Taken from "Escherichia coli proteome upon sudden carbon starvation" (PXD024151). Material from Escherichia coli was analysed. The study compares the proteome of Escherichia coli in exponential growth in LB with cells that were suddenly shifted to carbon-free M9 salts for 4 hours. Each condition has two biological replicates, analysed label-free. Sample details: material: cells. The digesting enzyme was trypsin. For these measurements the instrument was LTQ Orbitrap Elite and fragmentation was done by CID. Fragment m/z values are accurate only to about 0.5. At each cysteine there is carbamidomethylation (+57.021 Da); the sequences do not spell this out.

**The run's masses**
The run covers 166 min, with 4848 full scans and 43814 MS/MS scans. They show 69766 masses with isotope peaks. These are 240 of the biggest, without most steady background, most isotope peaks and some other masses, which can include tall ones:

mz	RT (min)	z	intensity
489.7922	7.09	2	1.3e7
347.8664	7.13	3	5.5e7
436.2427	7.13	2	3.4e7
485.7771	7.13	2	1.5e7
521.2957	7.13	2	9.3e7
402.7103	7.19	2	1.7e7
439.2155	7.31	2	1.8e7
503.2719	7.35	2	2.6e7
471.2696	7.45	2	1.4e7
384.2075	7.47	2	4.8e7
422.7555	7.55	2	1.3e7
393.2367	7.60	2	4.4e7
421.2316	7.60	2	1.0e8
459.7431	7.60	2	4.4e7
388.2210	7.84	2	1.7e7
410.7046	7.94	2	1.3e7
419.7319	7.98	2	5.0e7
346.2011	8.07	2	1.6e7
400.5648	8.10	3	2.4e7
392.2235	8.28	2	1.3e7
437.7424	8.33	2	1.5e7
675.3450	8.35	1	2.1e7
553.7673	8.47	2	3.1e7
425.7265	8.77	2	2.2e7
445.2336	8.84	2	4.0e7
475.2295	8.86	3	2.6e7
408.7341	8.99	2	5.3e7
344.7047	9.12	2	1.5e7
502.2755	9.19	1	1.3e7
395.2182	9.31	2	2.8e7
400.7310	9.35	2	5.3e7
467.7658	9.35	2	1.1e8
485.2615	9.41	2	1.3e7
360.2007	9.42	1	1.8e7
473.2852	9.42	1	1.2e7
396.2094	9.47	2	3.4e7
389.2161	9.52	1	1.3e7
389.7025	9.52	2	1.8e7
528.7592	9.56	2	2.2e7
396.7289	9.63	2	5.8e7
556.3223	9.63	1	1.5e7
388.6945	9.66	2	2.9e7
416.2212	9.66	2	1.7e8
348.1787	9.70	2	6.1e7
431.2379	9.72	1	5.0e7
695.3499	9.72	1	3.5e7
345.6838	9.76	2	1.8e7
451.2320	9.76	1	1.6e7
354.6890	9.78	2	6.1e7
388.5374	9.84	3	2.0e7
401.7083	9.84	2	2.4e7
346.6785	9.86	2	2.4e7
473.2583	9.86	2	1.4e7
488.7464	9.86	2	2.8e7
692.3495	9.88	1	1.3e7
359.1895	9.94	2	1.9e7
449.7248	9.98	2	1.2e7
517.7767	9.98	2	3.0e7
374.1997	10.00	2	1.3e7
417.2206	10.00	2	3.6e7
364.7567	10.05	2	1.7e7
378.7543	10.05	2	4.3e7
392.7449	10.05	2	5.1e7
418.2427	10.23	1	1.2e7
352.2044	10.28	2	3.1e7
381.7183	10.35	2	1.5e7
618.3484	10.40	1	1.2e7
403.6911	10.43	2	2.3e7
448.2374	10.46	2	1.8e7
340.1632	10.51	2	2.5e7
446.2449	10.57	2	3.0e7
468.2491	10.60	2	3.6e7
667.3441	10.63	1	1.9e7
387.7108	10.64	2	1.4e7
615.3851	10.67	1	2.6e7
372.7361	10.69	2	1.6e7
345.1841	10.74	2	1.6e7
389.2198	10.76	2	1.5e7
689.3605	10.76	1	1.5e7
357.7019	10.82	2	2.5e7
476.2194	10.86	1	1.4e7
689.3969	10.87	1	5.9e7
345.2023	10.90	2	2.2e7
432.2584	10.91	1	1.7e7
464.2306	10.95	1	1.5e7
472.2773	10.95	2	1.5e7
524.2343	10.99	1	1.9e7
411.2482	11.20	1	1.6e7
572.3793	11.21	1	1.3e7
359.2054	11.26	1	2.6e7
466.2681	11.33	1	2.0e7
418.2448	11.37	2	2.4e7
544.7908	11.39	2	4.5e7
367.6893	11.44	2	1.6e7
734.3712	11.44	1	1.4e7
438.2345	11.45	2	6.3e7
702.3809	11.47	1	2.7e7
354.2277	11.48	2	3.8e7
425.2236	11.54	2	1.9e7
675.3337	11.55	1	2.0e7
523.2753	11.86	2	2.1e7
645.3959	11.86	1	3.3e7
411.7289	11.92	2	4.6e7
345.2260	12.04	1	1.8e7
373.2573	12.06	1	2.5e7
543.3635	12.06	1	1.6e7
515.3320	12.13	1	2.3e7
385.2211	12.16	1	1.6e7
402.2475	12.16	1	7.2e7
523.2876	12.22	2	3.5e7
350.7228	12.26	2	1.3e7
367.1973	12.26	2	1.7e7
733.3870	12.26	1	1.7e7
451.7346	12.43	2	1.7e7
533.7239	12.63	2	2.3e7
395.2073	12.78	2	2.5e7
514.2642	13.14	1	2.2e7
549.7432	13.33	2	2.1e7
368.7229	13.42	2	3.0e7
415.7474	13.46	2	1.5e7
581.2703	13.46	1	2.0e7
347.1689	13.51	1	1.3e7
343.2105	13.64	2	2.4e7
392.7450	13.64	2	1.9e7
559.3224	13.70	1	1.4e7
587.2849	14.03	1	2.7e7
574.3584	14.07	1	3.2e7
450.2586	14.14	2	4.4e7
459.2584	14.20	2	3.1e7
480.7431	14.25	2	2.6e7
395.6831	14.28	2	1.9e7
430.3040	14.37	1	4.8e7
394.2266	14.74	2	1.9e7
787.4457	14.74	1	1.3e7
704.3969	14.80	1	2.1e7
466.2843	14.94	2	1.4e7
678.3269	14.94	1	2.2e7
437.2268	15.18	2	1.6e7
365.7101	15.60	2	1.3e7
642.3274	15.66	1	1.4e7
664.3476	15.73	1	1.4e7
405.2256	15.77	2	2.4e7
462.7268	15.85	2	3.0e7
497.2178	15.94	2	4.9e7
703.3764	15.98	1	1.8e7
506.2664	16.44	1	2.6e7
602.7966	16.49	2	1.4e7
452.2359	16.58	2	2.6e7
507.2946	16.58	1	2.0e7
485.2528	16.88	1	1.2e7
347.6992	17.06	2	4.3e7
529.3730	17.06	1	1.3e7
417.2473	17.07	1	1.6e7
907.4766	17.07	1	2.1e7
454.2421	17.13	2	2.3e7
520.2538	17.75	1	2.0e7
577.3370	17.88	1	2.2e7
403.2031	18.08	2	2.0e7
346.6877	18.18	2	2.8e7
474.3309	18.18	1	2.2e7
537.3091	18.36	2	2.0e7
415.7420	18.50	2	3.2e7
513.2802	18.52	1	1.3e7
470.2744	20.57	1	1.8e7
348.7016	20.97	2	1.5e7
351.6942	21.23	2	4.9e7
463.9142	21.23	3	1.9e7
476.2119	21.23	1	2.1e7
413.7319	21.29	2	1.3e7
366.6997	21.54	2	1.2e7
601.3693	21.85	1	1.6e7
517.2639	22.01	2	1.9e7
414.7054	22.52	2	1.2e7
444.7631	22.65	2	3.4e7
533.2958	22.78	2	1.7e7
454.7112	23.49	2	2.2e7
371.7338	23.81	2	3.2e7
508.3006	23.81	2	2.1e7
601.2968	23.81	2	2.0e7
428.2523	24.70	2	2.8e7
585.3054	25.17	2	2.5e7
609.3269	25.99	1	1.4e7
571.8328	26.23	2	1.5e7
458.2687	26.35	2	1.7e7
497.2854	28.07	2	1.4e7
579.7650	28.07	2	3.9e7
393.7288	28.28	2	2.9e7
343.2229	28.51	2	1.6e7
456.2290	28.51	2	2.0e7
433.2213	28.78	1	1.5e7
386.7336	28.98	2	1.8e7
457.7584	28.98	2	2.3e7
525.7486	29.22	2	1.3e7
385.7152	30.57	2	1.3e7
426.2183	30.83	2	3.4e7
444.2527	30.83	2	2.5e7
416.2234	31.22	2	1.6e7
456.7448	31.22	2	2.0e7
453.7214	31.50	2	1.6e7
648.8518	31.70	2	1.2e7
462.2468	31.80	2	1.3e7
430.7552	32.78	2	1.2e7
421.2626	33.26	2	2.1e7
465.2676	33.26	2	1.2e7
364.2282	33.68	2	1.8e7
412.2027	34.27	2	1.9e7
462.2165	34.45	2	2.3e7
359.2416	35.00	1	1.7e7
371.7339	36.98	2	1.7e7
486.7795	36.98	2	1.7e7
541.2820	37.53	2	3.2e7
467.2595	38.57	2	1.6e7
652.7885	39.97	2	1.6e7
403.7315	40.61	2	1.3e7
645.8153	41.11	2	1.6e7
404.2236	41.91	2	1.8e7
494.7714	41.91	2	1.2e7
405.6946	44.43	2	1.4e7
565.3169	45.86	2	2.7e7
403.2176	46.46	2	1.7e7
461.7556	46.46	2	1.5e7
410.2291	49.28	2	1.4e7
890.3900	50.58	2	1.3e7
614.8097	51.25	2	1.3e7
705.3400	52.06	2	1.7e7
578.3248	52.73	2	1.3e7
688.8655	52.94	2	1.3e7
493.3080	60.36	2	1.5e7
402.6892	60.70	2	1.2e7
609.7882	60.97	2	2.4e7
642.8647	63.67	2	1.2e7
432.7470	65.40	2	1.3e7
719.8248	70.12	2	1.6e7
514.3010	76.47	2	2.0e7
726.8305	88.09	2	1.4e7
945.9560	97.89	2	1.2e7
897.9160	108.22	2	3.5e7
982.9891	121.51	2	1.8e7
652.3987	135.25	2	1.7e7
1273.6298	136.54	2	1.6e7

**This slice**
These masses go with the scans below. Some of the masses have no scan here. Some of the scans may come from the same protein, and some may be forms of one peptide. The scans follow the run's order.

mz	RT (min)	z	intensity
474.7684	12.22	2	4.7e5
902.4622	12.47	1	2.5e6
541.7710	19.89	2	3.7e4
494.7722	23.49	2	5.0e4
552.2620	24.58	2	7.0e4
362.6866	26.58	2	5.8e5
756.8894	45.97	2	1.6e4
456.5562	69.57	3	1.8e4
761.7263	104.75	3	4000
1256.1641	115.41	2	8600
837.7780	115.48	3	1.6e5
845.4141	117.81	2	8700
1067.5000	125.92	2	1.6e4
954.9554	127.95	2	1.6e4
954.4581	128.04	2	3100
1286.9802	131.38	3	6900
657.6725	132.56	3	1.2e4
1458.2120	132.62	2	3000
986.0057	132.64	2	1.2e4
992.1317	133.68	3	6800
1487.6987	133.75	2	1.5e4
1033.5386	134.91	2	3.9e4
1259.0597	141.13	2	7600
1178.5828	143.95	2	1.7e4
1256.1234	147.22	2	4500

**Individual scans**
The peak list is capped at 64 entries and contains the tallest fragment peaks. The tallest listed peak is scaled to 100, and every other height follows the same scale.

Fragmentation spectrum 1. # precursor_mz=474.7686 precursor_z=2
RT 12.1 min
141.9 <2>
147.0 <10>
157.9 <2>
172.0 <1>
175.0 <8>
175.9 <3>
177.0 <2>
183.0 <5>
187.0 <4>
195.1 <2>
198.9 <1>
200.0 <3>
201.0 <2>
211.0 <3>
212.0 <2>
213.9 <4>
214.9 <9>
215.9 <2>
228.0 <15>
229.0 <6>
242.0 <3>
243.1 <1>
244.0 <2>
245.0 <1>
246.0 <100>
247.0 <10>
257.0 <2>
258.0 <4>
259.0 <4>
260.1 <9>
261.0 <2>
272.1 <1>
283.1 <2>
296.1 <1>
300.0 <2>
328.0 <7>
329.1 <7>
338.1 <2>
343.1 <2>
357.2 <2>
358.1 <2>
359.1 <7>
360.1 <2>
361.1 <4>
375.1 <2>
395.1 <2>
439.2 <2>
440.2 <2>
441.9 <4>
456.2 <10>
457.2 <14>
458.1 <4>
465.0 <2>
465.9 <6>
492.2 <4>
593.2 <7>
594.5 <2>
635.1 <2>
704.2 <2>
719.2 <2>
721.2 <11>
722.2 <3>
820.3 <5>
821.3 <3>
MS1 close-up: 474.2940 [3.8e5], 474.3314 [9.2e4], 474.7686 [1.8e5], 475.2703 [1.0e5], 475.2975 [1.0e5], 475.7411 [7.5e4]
What each peak is: y1-NH3 (157.9), y1 (175.0), b2-NH3 (211.0), y2-H2O (213.9), y2-NH3 (214.9), b2 (228.0), a3 (328.0), y3 (329.1), y6++ (361.1), b4-H2O (439.2), b4 (457.2), b4 isotope (458.1), y4 (492.2), y5 (593.2), y6 (721.2), y6 isotope (722.2), y7 (820.3), y7 isotope (821.3)
Match: KVQTYPGR, probability 99%
From: Glycerophosphodiester phosphodiesterase, periplasmic (glpQ, P09394)

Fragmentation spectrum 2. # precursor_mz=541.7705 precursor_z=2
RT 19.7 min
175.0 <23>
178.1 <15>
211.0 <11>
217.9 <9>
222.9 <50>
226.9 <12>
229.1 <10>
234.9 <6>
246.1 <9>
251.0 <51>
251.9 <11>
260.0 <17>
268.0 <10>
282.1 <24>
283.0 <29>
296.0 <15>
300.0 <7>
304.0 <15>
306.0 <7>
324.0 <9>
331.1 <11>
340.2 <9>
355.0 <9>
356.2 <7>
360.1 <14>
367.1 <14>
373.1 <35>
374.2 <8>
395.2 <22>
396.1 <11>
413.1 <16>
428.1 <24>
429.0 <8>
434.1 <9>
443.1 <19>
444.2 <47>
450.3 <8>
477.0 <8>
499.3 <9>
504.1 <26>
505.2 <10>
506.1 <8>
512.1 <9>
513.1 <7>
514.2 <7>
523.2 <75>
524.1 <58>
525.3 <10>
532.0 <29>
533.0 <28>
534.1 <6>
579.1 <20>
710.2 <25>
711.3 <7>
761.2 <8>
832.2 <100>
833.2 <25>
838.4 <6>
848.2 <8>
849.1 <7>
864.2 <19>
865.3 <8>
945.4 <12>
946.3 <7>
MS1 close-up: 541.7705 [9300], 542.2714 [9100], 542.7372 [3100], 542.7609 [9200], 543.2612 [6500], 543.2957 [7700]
What each peak is: a2 (222.9), b2 (251.0), b3-H2O (304.0), y3-H2O (355.0), y3 (373.1), y3 isotope (374.2), b4 (450.3), y4 (504.1), y4 isotope (505.2), b5 (579.1), b6 (710.2), b6 isotope (711.3), y6 (761.2), y7 (832.2), y7 isotope (833.2), y8 (945.4), y8 isotope (946.3)
Match: HIAQEMPEK, probability 99%
From: Toxin YjjJ (yjjJ, P39410)

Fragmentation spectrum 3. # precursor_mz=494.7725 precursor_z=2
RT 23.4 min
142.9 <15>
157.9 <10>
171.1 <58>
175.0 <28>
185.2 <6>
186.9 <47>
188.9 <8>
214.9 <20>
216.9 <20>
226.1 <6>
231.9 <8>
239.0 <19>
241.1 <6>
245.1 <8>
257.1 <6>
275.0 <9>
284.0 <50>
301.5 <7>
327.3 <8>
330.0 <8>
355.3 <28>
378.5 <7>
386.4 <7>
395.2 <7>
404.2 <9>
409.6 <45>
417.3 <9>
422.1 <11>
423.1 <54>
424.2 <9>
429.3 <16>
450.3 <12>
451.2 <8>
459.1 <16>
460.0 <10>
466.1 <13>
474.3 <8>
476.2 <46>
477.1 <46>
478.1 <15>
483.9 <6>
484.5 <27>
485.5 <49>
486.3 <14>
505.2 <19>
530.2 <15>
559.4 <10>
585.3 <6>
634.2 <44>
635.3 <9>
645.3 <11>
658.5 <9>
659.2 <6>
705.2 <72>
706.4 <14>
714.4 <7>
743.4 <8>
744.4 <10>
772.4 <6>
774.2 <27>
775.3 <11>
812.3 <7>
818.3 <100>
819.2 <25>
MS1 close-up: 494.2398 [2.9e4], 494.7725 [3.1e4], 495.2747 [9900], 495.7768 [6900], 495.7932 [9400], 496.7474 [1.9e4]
What each peak is: a2 (142.9), b2 (171.1), y2-H2O (257.1), y2 (275.0), b3 (284.0), b4 (355.3), y3 (404.2), y7++ (409.6), b5-H2O (466.1), precursor-H2O++ (485.5), y4 (505.2), b6 (585.3), y5 (634.2), y5 isotope (635.3), y6 (705.2), b7 (714.4), y7 (818.3), y7 isotope (819.2)
Match: AVLAETEQK, probability 99%
From: Fatty acid oxidation complex subunit alpha (fadB, P21177)

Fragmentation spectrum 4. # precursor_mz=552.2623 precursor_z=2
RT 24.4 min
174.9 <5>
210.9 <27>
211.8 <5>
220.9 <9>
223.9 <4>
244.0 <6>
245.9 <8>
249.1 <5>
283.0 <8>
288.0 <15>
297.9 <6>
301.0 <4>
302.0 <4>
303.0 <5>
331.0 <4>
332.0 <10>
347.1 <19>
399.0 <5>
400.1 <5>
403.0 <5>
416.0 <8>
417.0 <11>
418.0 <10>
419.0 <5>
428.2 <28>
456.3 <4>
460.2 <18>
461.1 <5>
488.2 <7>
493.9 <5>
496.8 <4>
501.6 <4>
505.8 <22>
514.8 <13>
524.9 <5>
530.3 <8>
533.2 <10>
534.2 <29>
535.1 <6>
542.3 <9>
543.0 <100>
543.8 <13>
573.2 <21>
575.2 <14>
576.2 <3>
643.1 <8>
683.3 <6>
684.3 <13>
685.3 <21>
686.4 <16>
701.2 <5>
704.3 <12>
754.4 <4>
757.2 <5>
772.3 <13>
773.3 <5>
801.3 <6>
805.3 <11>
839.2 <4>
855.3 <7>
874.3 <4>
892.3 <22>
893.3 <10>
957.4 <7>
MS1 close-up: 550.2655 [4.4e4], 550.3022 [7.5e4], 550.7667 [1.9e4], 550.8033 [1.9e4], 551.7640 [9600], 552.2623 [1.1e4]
What each peak is: no assignments
Match: unknown

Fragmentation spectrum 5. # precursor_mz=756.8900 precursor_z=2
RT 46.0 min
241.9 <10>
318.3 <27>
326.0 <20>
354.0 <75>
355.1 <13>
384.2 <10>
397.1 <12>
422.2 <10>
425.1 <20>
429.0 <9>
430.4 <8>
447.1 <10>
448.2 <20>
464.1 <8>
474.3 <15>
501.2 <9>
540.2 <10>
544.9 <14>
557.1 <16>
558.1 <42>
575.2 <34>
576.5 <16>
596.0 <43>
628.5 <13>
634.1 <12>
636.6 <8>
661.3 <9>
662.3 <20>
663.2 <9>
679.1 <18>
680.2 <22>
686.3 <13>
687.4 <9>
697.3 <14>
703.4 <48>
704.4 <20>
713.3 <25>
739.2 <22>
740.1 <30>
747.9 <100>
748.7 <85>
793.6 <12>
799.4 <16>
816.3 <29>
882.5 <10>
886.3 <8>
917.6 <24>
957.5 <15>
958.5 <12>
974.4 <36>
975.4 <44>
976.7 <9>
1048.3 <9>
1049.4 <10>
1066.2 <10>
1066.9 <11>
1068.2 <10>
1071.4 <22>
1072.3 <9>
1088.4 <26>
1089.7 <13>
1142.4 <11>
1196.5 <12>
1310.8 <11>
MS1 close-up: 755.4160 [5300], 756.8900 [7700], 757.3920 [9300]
What each peak is: y3 (318.3), a3 (326.0), b3 (354.0), b3 isotope (355.1), a4 (397.1), b4 (425.1), y4 (447.1), y10++ (544.9), y5-H2O (557.1), y5-NH3 (558.1), y5 (575.2), b6 (596.0), b7-H2O (679.1), b7-NH3 (680.2), y6-NH3 (686.3), b7 (697.3), y6 (703.4), y6 isotope (704.4), precursor-H2O++ (747.9), y7-NH3 (799.4), y7 (816.3), y8 (917.6), y9-NH3 (957.5), y9-NH3 isotope (958.5), y9 (974.4), b10-H2O (1048.3), b10-NH3 (1049.4), y10 (1088.4)
Match: [Gln->pyro-Glu]-QELANGTLKQENGK, probability 99%
From: Multidrug efflux pump subunit AcrA (acrA, P0AE07)

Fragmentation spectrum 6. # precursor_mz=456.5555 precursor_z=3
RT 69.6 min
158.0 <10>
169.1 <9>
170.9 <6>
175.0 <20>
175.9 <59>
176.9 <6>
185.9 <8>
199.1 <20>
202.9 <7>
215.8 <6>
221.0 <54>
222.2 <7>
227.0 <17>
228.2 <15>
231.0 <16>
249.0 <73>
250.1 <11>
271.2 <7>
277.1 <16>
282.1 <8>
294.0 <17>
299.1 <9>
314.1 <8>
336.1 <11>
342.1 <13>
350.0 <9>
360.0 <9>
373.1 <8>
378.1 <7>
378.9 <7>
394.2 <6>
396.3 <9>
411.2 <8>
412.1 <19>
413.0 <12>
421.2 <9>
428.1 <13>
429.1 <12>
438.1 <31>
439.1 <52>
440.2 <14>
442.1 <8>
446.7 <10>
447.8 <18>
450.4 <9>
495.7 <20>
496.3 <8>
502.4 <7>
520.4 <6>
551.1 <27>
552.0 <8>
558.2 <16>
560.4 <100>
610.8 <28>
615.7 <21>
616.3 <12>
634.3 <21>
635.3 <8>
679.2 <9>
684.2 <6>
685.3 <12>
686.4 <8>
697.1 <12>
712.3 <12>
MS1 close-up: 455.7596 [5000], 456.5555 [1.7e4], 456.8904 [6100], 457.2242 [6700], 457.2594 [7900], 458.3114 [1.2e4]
What each peak is: a2 (221.0), b2 (249.0), b3 (378.1), y9++ (495.7), y5 (558.2), y10++ (560.4), y11++ (610.8), b6 (697.1)
Match: FTEGFDIEN[Ammonia-loss]GKK, probability 70%
From: Glycerophosphodiester phosphodiesterase, periplasmic (glpQ, P09394), if the peptide is right

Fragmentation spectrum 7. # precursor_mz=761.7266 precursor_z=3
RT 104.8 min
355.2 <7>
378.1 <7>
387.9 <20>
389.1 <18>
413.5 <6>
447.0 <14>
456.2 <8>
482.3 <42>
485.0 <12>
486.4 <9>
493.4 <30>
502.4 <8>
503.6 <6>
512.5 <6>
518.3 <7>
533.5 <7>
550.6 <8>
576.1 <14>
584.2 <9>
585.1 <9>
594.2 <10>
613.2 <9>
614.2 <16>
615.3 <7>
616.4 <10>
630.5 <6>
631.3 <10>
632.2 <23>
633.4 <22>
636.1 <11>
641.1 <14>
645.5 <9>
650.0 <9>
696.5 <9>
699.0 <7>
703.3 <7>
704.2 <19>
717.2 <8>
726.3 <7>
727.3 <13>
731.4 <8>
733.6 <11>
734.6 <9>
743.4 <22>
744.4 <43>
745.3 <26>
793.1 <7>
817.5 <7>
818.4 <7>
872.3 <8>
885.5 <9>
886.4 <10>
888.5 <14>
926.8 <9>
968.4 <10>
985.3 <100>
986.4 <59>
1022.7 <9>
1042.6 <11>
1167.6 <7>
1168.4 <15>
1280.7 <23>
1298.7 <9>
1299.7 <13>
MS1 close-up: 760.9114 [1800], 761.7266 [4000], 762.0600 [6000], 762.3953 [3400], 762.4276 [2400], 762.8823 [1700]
What each peak is: y5 (447.0), y11++ (493.4), y6 (518.3), b6-H2O or b11-H2O++ (584.2), b6-NH3 (585.1), y7-H2O (614.2), y7 (632.2), y14++ or b12++ (650.0), y8 (703.3), b14++ (733.6), y10 (888.5), y19++ (926.8), b9 or y11 (985.3), y14 or b12 (1298.7)
Match: EGMIGNVHFVTIPANANASAAAK, probability 90%
From: Protein YnjB (ynjB, P76223)

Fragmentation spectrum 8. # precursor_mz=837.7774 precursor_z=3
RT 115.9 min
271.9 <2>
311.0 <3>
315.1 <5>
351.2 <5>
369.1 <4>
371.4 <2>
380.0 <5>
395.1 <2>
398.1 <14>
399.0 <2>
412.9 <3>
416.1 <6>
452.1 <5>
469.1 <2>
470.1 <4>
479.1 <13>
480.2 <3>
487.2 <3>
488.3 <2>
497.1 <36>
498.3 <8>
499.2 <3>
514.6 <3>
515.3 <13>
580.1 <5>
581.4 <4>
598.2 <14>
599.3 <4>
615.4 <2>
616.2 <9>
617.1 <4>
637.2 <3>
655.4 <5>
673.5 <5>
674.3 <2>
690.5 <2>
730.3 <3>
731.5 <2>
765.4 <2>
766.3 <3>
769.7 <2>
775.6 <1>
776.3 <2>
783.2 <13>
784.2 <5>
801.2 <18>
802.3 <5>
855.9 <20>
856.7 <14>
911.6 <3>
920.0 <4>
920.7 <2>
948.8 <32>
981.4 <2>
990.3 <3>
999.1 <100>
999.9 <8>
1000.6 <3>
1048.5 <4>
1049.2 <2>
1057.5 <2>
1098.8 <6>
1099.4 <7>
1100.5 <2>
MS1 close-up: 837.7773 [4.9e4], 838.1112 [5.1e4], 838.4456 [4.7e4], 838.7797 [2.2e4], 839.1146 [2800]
What each peak is: b3 (315.1), b4-H2O (398.1), b4-H2O isotope (399.0), b4 (416.1), b5-H2O (497.1), b5-H2O isotope (498.3), b5 (515.3), b6-H2O (598.2), b6-H2O isotope (599.3), b6 (616.2), b6 isotope (617.1), b7 (673.5), b7 isotope (674.3), y6 (730.3), b8-H2O (783.2), b8 (801.2), b8 isotope (802.3), y15++ (855.9), y16++ (920.0), y17++ (948.8), y18++ (999.1)
Match: SVQTVTGQPDVDQVVLDEAIKNR, probability 90%
From: Probable L,D-transpeptidase YbiS (ybiS, P0AAY0)

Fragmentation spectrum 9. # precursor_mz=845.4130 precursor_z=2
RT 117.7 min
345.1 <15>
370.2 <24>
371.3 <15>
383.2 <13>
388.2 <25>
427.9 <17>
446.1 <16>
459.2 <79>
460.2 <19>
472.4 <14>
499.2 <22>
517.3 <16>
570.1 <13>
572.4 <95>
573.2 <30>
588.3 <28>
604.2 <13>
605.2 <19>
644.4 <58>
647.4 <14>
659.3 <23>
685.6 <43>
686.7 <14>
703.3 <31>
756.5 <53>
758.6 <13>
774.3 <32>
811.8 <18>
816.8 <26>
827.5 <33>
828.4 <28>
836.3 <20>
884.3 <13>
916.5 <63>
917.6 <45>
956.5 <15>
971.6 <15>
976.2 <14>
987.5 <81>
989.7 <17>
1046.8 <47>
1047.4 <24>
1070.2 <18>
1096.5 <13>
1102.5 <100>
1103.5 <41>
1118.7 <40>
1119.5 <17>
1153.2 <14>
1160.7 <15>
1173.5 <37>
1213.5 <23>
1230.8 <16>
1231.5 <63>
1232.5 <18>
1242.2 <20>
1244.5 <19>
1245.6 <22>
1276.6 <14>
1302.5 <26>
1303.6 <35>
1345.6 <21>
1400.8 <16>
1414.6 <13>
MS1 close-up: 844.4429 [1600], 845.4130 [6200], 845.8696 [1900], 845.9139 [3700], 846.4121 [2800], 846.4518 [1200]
What each peak is: b4 (345.1), y3-H2O (370.2), y3 (388.2), y4 (459.2), y4 isotope (460.2), b6-H2O (499.2), b6 (517.3), b7-H2O (570.1), y5 (572.4), y5 isotope (573.2), b7 (588.3), y6 (685.6), y6 isotope (686.7), b8 (703.3), y7 (756.5), b9 or y15++ (774.3), precursor-H2O++ (836.3), y8 (916.5), y8 isotope (917.6), y9 (987.5), y10 (1102.5), y10 isotope (1103.5), y11 (1173.5), b13-H2O (1213.5), b13 (1231.5), b13 isotope (1232.5), b14 (1302.5), y13 (1345.6), y14-H2O (1414.6)
Match: AADSGDADACALLAQIK, probability 99%
From: Uncharacterized protein YjcO (yjcO, P0AF57)

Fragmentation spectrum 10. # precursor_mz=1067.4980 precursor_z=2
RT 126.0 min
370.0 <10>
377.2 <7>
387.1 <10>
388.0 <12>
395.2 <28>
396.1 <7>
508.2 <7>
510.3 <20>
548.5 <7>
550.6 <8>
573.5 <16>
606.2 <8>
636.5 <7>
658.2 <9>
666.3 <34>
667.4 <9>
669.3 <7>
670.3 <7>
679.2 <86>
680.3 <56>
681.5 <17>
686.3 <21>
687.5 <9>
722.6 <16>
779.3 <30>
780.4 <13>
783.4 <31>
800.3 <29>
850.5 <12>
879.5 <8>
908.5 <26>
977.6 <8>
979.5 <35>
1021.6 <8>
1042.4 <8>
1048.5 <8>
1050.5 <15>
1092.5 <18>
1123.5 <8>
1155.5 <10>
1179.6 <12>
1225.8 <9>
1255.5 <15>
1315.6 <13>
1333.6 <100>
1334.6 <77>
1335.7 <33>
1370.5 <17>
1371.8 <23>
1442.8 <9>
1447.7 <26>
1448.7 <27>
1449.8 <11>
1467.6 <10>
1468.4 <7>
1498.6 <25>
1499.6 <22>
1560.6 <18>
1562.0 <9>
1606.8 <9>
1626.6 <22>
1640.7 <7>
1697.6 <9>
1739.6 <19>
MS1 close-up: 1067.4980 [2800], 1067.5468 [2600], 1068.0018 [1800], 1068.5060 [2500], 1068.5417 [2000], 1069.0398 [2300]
What each peak is: y3-H2O (377.2), y3 (395.2), y3 isotope (396.1), b5 (508.2), b6 (636.5), y7 (850.5), b9 (879.5), y8 (979.5), b10 (1042.4), y9 (1092.5), b11 (1155.5), y10 (1255.5), y11 (1370.5), y13 (1498.6), y13 isotope (1499.6), y14 (1626.6), b15 (1640.7), y15 (1697.6), b16 (1739.6)
Match: AMAYAQGADYLEQDLVM[Oxidation]TK, probability 99%
From: Glycerophosphodiester phosphodiesterase, periplasmic (glpQ, P09394)

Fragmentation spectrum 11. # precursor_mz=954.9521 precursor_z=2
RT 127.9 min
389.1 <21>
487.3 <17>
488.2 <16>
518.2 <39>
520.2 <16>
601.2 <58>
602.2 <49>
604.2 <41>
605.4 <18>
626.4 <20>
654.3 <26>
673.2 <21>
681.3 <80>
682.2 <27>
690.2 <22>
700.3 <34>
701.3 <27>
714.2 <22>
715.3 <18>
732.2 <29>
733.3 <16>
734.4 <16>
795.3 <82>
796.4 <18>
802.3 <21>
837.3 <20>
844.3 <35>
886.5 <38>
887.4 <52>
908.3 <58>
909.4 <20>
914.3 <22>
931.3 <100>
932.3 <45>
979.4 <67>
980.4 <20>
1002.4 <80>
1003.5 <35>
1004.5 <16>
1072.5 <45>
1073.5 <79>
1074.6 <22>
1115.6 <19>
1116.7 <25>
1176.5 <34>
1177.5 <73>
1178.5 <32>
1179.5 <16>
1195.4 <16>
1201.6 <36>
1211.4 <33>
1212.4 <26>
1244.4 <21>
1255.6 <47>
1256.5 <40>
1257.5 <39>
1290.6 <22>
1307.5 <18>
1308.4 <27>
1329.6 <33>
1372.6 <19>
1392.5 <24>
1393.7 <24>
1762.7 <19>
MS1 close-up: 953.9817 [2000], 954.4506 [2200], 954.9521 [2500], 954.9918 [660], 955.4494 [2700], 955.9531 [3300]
What each peak is: y4 (487.3), y5 or y10++ (601.2), b6-H2O (690.2), y6 (700.3), y13++ (795.3), b7 (837.3), y7 (886.5), y9 (1072.5), y10 (1201.6), b11 (1308.4), y11 (1329.6), b15 (1762.7)
Match: MTSEMQQ[Deamidated]GEWVNNLLK, probability 40% / MTSEMQQGEWVN[Deamidated]NLLK, probability 30% / MTSEMQQGEWVNN[Deamidated]LLK, probability 25%
From: Murein DD-endopeptidase MepM (mepM, P0AFS9)

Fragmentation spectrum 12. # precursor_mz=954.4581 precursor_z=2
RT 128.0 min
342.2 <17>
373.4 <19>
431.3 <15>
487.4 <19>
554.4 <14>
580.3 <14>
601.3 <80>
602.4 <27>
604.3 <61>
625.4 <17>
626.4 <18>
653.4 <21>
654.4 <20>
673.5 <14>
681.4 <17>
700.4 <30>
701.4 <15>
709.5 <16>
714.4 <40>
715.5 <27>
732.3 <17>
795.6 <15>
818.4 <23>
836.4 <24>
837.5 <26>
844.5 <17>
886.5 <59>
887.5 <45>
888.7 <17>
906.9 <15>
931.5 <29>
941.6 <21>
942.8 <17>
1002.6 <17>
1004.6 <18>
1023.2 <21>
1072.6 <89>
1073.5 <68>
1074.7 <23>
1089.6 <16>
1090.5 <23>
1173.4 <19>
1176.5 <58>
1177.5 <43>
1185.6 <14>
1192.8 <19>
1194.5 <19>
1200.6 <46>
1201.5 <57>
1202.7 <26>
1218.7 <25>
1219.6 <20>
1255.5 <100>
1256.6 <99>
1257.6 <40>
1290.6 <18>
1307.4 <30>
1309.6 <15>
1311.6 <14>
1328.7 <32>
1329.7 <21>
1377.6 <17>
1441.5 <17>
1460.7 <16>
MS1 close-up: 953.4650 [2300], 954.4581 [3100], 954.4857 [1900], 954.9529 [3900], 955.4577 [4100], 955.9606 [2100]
What each peak is: y4 (487.4), b5 (580.3), y5 (601.3), y5 isotope (602.4), y6 (700.4), y6 isotope (701.4), b7 (836.4), y7 (886.5), y9 (1072.6), y9 isotope (1073.5), y10 (1200.6), b11 (1307.4), y11-NH3 (1311.6), y11 (1328.7), y11 isotope (1329.7)
Match: MTSEMQQGEWVNNLLK, probability 99%
From: Murein DD-endopeptidase MepM (mepM, P0AFS9)

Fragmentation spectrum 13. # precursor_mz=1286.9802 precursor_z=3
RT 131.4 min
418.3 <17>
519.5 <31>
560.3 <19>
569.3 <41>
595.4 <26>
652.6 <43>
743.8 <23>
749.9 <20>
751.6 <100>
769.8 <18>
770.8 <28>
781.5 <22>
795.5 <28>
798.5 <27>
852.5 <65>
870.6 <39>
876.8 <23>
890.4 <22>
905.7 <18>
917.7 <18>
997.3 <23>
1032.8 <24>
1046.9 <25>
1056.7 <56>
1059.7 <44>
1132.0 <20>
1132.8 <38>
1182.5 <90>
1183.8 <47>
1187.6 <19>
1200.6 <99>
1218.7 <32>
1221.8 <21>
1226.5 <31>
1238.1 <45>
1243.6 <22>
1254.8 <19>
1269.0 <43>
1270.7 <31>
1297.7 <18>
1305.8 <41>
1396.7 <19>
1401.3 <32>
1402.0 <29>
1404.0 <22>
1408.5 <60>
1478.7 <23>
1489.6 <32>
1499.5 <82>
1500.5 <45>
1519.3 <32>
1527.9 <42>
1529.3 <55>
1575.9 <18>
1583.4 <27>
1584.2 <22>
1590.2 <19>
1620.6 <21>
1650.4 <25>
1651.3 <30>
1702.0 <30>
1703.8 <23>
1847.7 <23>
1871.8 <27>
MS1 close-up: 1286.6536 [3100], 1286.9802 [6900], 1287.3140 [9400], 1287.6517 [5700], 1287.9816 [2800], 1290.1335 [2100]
What each peak is: b21++ (1132.8), y11 (1182.5), y23++ or b35+++ (1238.1), b12 (1254.8), y12 (1297.7), y13 (1396.7), b14-H2O or y14-NH3 (1478.7), b31++ (1650.4)
Match: FLAETDQGPVPVEITAVEDDHVVVDGNHMLAGQNLK picked at isotope +1, probability 30% / FLAETDQGPVPVEITAVEDDHVVVDGNHMLAGQN[Deamidated]LK, probability 15% / FLAETDQGPVPVEITAVEDDHVVVDGNHMLAGQ[Deamidated]NLK, probability 5%
From: FKBP-type peptidyl-prolyl cis-trans isomerase SlyD (slyD, P0A9L1), if the peptide is right

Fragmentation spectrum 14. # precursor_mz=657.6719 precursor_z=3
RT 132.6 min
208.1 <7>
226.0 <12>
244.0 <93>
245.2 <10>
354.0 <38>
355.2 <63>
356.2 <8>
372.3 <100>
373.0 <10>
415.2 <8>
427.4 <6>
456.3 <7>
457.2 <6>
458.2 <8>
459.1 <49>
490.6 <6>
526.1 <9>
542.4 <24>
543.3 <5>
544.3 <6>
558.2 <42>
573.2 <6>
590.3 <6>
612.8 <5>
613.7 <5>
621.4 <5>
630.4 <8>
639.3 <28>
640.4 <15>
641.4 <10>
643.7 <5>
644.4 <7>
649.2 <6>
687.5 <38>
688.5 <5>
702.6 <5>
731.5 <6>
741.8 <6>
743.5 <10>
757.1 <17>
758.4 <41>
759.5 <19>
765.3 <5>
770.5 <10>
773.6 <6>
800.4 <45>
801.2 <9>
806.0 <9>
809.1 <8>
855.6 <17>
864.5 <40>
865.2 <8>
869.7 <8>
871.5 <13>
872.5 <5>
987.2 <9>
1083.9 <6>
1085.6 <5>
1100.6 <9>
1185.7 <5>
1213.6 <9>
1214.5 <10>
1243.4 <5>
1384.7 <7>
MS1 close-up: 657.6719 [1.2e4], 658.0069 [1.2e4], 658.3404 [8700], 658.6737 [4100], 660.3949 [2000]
What each peak is: y2-H2O (226.0), y2 (244.0), y3-H2O (354.0), y3-NH3 (355.2), y3-NH3 isotope (356.2), y3 (372.3), y4 (459.1), y5 (558.2), b5 (573.2), b6 (644.4), y6 (687.5), y6 isotope (688.5), b7 (743.5), b14++ (757.1), y7 (758.4), y7 isotope (759.5), b15++ (800.4), b16-H2O++ (855.6), b16++ (864.5), y8 (871.5), b9 (987.2), b10 (1100.6), b11 (1213.6)
Match: KEEDAAVEDLLAEVSQPK, probability 99%
From: Fatty acid oxidation complex subunit alpha (fadB, P21177)

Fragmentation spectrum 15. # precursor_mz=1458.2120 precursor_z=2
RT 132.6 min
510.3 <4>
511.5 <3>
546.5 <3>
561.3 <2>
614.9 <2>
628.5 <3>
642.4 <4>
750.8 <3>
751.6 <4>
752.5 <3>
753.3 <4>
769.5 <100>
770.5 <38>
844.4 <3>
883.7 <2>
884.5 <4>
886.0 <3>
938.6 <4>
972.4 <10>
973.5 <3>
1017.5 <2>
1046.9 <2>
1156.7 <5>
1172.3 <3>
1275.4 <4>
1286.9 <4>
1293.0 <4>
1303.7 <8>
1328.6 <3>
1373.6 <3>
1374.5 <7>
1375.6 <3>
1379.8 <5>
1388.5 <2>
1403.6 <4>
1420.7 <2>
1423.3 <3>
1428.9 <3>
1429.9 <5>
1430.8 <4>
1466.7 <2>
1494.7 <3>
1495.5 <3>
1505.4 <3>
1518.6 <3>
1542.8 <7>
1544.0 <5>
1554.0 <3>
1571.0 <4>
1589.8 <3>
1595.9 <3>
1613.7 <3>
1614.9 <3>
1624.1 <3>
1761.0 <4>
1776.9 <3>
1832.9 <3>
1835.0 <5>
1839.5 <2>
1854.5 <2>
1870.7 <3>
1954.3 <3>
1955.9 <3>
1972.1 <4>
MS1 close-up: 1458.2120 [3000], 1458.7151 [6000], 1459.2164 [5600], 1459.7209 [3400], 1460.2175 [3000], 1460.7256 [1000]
What each peak is: b7 (642.4), y7-H2O (751.6), y7 (769.5), y7 isotope (770.5), y12 (1379.8), b14-H2O (1403.6), y13 (1494.7), y13 isotope (1495.5), b15-H2O (1518.6), a16 (1595.9), b18 (1870.7)
Match: VGADISVVGYDDTEDSSCYIPPLTTIK, probability 90%
From: Lactose operon repressor (lacI, P03023)

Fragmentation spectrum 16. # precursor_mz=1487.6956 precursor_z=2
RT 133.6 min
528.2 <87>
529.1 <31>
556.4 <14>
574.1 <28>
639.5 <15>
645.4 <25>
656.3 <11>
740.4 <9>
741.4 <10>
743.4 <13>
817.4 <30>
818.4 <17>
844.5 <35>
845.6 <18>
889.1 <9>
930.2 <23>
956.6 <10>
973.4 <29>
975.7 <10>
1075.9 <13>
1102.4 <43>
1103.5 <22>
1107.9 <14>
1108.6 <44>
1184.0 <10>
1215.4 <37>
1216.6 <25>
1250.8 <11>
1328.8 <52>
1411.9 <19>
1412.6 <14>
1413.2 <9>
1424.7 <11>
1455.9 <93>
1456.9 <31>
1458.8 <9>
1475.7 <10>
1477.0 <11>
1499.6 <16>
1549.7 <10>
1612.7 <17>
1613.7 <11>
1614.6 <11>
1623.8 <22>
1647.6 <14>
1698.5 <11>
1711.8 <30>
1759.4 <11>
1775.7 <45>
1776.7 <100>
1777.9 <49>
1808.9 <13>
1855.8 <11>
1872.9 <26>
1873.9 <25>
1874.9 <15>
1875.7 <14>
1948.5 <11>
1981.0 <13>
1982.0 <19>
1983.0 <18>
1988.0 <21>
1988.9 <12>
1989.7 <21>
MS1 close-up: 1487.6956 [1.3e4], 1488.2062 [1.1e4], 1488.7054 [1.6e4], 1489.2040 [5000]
What each peak is: y5 (528.2), y5 isotope (529.1), b5 (574.1), b6 (645.4), y6 (656.3), y7 (743.4), b8 (817.4), b8 isotope (818.4), y8 (844.5), y8 isotope (845.6), b9 (930.2), y9 (973.4), y10 (1102.4), y10 isotope (1103.5), y11 (1215.4), y11 isotope (1216.6), y12 (1328.8), y13 (1475.7), b14 (1499.6), y14 (1612.7), y14 isotope (1613.7), y15 (1775.7), b17-NH3 (1855.8), b17 (1872.9), b17 isotope (1873.9), y17 (1988.0), y17 isotope (1988.9)
Match: [Gln->pyro-Glu]-QVAEYADGIGPDYHM[Oxidation]LIEETSQPGNIK, probability 99%
From: Glycerophosphodiester phosphodiesterase, periplasmic (glpQ, P09394)

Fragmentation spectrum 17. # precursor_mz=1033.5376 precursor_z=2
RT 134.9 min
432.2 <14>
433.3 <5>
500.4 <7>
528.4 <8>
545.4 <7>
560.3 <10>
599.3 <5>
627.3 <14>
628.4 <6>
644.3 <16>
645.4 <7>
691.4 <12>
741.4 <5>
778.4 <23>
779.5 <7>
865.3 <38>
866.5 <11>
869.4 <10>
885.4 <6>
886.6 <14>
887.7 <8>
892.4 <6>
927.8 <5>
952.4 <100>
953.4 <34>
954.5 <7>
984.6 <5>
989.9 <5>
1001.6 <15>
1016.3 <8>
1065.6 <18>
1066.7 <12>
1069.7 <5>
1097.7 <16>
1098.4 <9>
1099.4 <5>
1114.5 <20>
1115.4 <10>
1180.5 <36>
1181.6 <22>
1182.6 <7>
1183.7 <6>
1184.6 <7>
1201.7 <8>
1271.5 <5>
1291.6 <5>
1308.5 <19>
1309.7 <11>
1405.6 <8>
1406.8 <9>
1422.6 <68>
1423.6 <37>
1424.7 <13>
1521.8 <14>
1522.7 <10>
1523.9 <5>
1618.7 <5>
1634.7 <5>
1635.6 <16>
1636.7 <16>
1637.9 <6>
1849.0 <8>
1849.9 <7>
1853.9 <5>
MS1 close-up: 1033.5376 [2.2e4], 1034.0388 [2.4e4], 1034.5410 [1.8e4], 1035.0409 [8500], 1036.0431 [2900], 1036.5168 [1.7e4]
What each peak is: y4 (432.2), y4 isotope (433.3), b5-NH3 (528.4), b5 (545.4), y5 (560.3), b6-NH3 (627.3), b6-NH3 isotope (628.4), b6 (644.3), b6 isotope (645.4), y6 (691.4), b7-NH3 (741.4), y7 (778.4), y7 isotope (779.5), y8 (865.3), y8 isotope (866.5), b8-NH3 (869.4), b8 (886.6), b8 isotope (887.7), y9 (952.4), y9 isotope (953.4), b9 (1001.6), y10 (1065.6), y10 isotope (1066.7), b10-NH3 (1097.7), b10 (1114.5), b10 isotope (1115.4), y11 (1180.5), y11 isotope (1181.6), b11-NH3 (1184.6), b11 (1201.7), b12-NH3 (1271.5), y12-NH3 (1291.6), y12 (1308.5), y13-NH3 (1405.6), y13-NH3 isotope (1406.8), y13 (1422.6), y13 isotope (1423.6), y14 (1521.8), y14 isotope (1522.7), y15-NH3 (1618.7), b15 (1634.7), y15 (1635.6), y15 isotope (1636.7), b17 (1849.0), b17 isotope (1849.9), y17 (1853.9)
Match: VIAFNVNQDISSSMQTLAK, probability 99%
From: Sigma-E factor regulatory protein RseB (rseB, P0AFY0)

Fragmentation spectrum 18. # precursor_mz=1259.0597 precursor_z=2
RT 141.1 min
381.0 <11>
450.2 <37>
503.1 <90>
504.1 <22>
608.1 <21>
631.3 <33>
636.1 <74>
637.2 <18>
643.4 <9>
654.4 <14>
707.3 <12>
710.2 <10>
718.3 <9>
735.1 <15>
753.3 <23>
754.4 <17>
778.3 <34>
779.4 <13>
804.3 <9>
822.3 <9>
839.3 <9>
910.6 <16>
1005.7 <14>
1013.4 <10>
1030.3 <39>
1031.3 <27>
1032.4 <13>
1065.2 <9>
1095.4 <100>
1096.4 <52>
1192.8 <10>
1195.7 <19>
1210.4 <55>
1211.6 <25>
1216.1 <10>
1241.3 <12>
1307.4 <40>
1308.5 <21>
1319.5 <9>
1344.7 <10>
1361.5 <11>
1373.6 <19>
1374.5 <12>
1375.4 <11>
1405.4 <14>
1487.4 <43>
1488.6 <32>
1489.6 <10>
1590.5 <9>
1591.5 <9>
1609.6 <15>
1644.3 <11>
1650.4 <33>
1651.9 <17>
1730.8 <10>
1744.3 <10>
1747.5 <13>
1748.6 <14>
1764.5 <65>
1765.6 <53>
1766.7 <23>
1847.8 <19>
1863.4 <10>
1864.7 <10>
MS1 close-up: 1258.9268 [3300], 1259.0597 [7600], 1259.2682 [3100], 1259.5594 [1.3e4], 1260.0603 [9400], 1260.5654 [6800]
What each peak is: b4 (381.0), b5-H2O (450.2), y5 (503.1), y5 isotope (504.1), y6 (631.3), b6-H2O (636.1), b7-H2O (735.1), b7 (753.3), y7 (778.3), y7 isotope (779.4), a8 (839.3), b9-NH3 (1013.4), b9 (1030.3), b9 isotope (1031.3), y9 (1095.4), y9 isotope (1096.4), y10 (1210.4), b11 (1307.4), b11 isotope (1308.5), y11 (1373.6), y11 isotope (1374.5), b12-NH3 (1405.4), y12 (1487.4), y12 isotope (1488.6), b13-H2O (1590.5), y13 (1650.4), y14-NH3 (1747.5), y14-NH3 isotope (1748.6), y14 (1764.5), y14 isotope (1765.6)
Match: [Gln->pyro-Glu]-QPDGSWVNYNYDWMFKPGAMK, probability 99%
From: Glycerophosphodiester phosphodiesterase, periplasmic (glpQ, P09394)

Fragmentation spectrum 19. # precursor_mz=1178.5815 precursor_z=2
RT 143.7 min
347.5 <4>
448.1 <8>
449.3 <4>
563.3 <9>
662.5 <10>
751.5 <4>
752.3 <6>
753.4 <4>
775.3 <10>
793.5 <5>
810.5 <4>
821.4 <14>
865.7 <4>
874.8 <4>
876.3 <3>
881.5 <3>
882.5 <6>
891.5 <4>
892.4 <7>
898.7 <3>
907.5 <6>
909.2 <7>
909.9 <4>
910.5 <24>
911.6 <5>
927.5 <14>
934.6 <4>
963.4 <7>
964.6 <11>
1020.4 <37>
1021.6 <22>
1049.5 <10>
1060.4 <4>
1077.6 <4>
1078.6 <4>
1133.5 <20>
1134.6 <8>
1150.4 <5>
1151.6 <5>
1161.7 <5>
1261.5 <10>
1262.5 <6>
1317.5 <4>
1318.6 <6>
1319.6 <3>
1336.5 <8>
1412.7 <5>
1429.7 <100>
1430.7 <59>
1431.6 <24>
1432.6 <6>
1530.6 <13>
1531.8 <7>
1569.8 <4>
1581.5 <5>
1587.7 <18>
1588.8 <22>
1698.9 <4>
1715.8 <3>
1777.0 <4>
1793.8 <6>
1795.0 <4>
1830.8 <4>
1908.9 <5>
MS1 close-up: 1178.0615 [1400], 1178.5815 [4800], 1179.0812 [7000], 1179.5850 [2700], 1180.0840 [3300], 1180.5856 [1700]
What each peak is: y4 (448.1), y5 (563.3), b6-NH3 (752.3), y7 (775.3), b8-H2O (909.2), b8 (927.5), y9 (963.4), y10 (1020.4), y10 isotope (1021.6), b10-H2O (1077.6), y11 (1133.5), y11 isotope (1134.6), y12 (1261.5), y12 isotope (1262.5), b12-H2O (1318.6), b12 (1336.5), y14-NH3 (1412.7), y14 (1429.7), y14 isotope (1430.7), y15 (1530.6), y16-H2O (1569.8), y16 (1587.7), y17-NH3 (1698.9), y17 (1715.8), b17 (1793.8), b17 isotope (1795.0), b18 (1908.9)
Match: SYYINQGTPAQLGGMLVDMAAR, probability 99%
From: Autoinducer 2-binding protein LsrB (lsrB, Q8XAY9)

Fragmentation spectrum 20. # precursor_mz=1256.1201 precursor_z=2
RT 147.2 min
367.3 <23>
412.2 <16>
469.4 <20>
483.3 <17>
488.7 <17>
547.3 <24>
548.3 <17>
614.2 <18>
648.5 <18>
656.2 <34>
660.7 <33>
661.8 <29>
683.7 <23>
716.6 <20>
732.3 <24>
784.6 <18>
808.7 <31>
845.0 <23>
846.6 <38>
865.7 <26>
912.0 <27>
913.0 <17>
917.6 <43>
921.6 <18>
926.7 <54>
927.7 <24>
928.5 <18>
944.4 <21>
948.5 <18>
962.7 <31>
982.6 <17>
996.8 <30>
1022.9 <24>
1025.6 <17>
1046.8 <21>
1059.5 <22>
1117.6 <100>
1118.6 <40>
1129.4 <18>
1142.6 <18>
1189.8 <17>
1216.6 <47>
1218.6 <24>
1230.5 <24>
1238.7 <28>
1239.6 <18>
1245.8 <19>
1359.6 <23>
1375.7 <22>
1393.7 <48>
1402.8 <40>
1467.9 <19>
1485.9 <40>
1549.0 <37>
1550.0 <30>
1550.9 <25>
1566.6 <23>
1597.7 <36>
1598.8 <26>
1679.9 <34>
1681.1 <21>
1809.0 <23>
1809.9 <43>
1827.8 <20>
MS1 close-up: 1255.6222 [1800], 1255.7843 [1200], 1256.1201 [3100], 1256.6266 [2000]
What each peak is: y9 (846.6), y10 (917.6), b8-H2O (944.4), b8 (962.7), y20++ (1025.6), y11 (1046.8), y12 (1117.6), y12 isotope (1118.6), y13 (1216.6), b12-H2O (1375.7), b12 (1393.7), y16 (1549.0), y16 isotope (1550.0), y17 (1679.9), y17 isotope (1681.1), y18 or b17 (1809.0)
Match: MDLTQLEMFNAVAEAGSITQAAAK picked at isotope +1, probability 90%
From: Uncharacterized HTH-type transcriptional regulator YneJ (yneJ, P77309)

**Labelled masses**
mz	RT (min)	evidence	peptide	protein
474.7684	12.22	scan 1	KVQTYPGR	glpQ
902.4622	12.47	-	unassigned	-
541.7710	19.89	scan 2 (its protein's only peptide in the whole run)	HIAQEMPEK	yjjJ (rests on one peptide)
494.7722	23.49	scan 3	AVLAETEQK	fadB
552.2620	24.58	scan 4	unassigned	-
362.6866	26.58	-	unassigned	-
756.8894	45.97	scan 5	[Gln->pyro-Glu]-QELANGTLKQENGK	acrA
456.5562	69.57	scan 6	FTEGFDIEN[Ammonia-loss]GKK (uncertain)	glpQ, if the peptide is right
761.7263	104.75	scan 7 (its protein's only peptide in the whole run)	EGMIGNVHFVTIPANANASAAAK	ynjB (rests on one peptide)
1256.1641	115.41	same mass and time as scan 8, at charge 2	SVQTVTGQPDVDQVVLDEAIKNR	ybiS
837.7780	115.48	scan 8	SVQTVTGQPDVDQVVLDEAIKNR	ybiS
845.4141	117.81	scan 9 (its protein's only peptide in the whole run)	AADSGDADACALLAQIK	yjcO (rests on one peptide)
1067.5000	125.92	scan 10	AMAYAQGADYLEQDLVM[Oxidation]TK	glpQ
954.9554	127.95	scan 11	MTSEMQQ[Deamidated]GEWVNNLLK (site uncertain)	mepM
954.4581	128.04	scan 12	MTSEMQQGEWVNNLLK	mepM
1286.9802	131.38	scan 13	FLAETDQGPVPVEITAVEDDHVVVDGNHMLAGQNLK picked at isotope +1 (only a guess)	slyD, if the peptide is right
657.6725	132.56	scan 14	KEEDAAVEDLLAEVSQPK	fadB
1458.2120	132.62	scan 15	VGADISVVGYDDTEDSSCYIPPLTTIK	lacI
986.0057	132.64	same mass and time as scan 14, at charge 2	KEEDAAVEDLLAEVSQPK	fadB
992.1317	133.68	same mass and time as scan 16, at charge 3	[Gln->pyro-Glu]-QVAEYADGIGPDYHM[Oxidation]LIEETSQPGNIK	glpQ
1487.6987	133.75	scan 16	[Gln->pyro-Glu]-QVAEYADGIGPDYHM[Oxidation]LIEETSQPGNIK	glpQ
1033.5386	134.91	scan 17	VIAFNVNQDISSSMQTLAK	rseB
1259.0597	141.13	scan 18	[Gln->pyro-Glu]-QPDGSWVNYNYDWMFKPGAMK	glpQ
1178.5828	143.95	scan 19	SYYINQGTPAQLGGMLVDMAAR	lsrB
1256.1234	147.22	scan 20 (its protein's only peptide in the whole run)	MDLTQLEMFNAVAEAGSITQAAAK picked at isotope +1	yneJ (rests on one peptide)

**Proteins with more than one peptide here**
- Scans 1, 10, 16 and 18: 4 peptides of Glycerophosphodiester phosphodiesterase, periplasmic (glpQ, P09394). These scans cover residues 52-70, 128-135 and 248-295 of its 358 residues. Scan 6 may belong here too.
- Scans 3 and 14: 2 peptides of Fatty acid oxidation complex subunit alpha (fadB, P21177). These scans cover residues 409-417 and 602-619 of its 729 residues.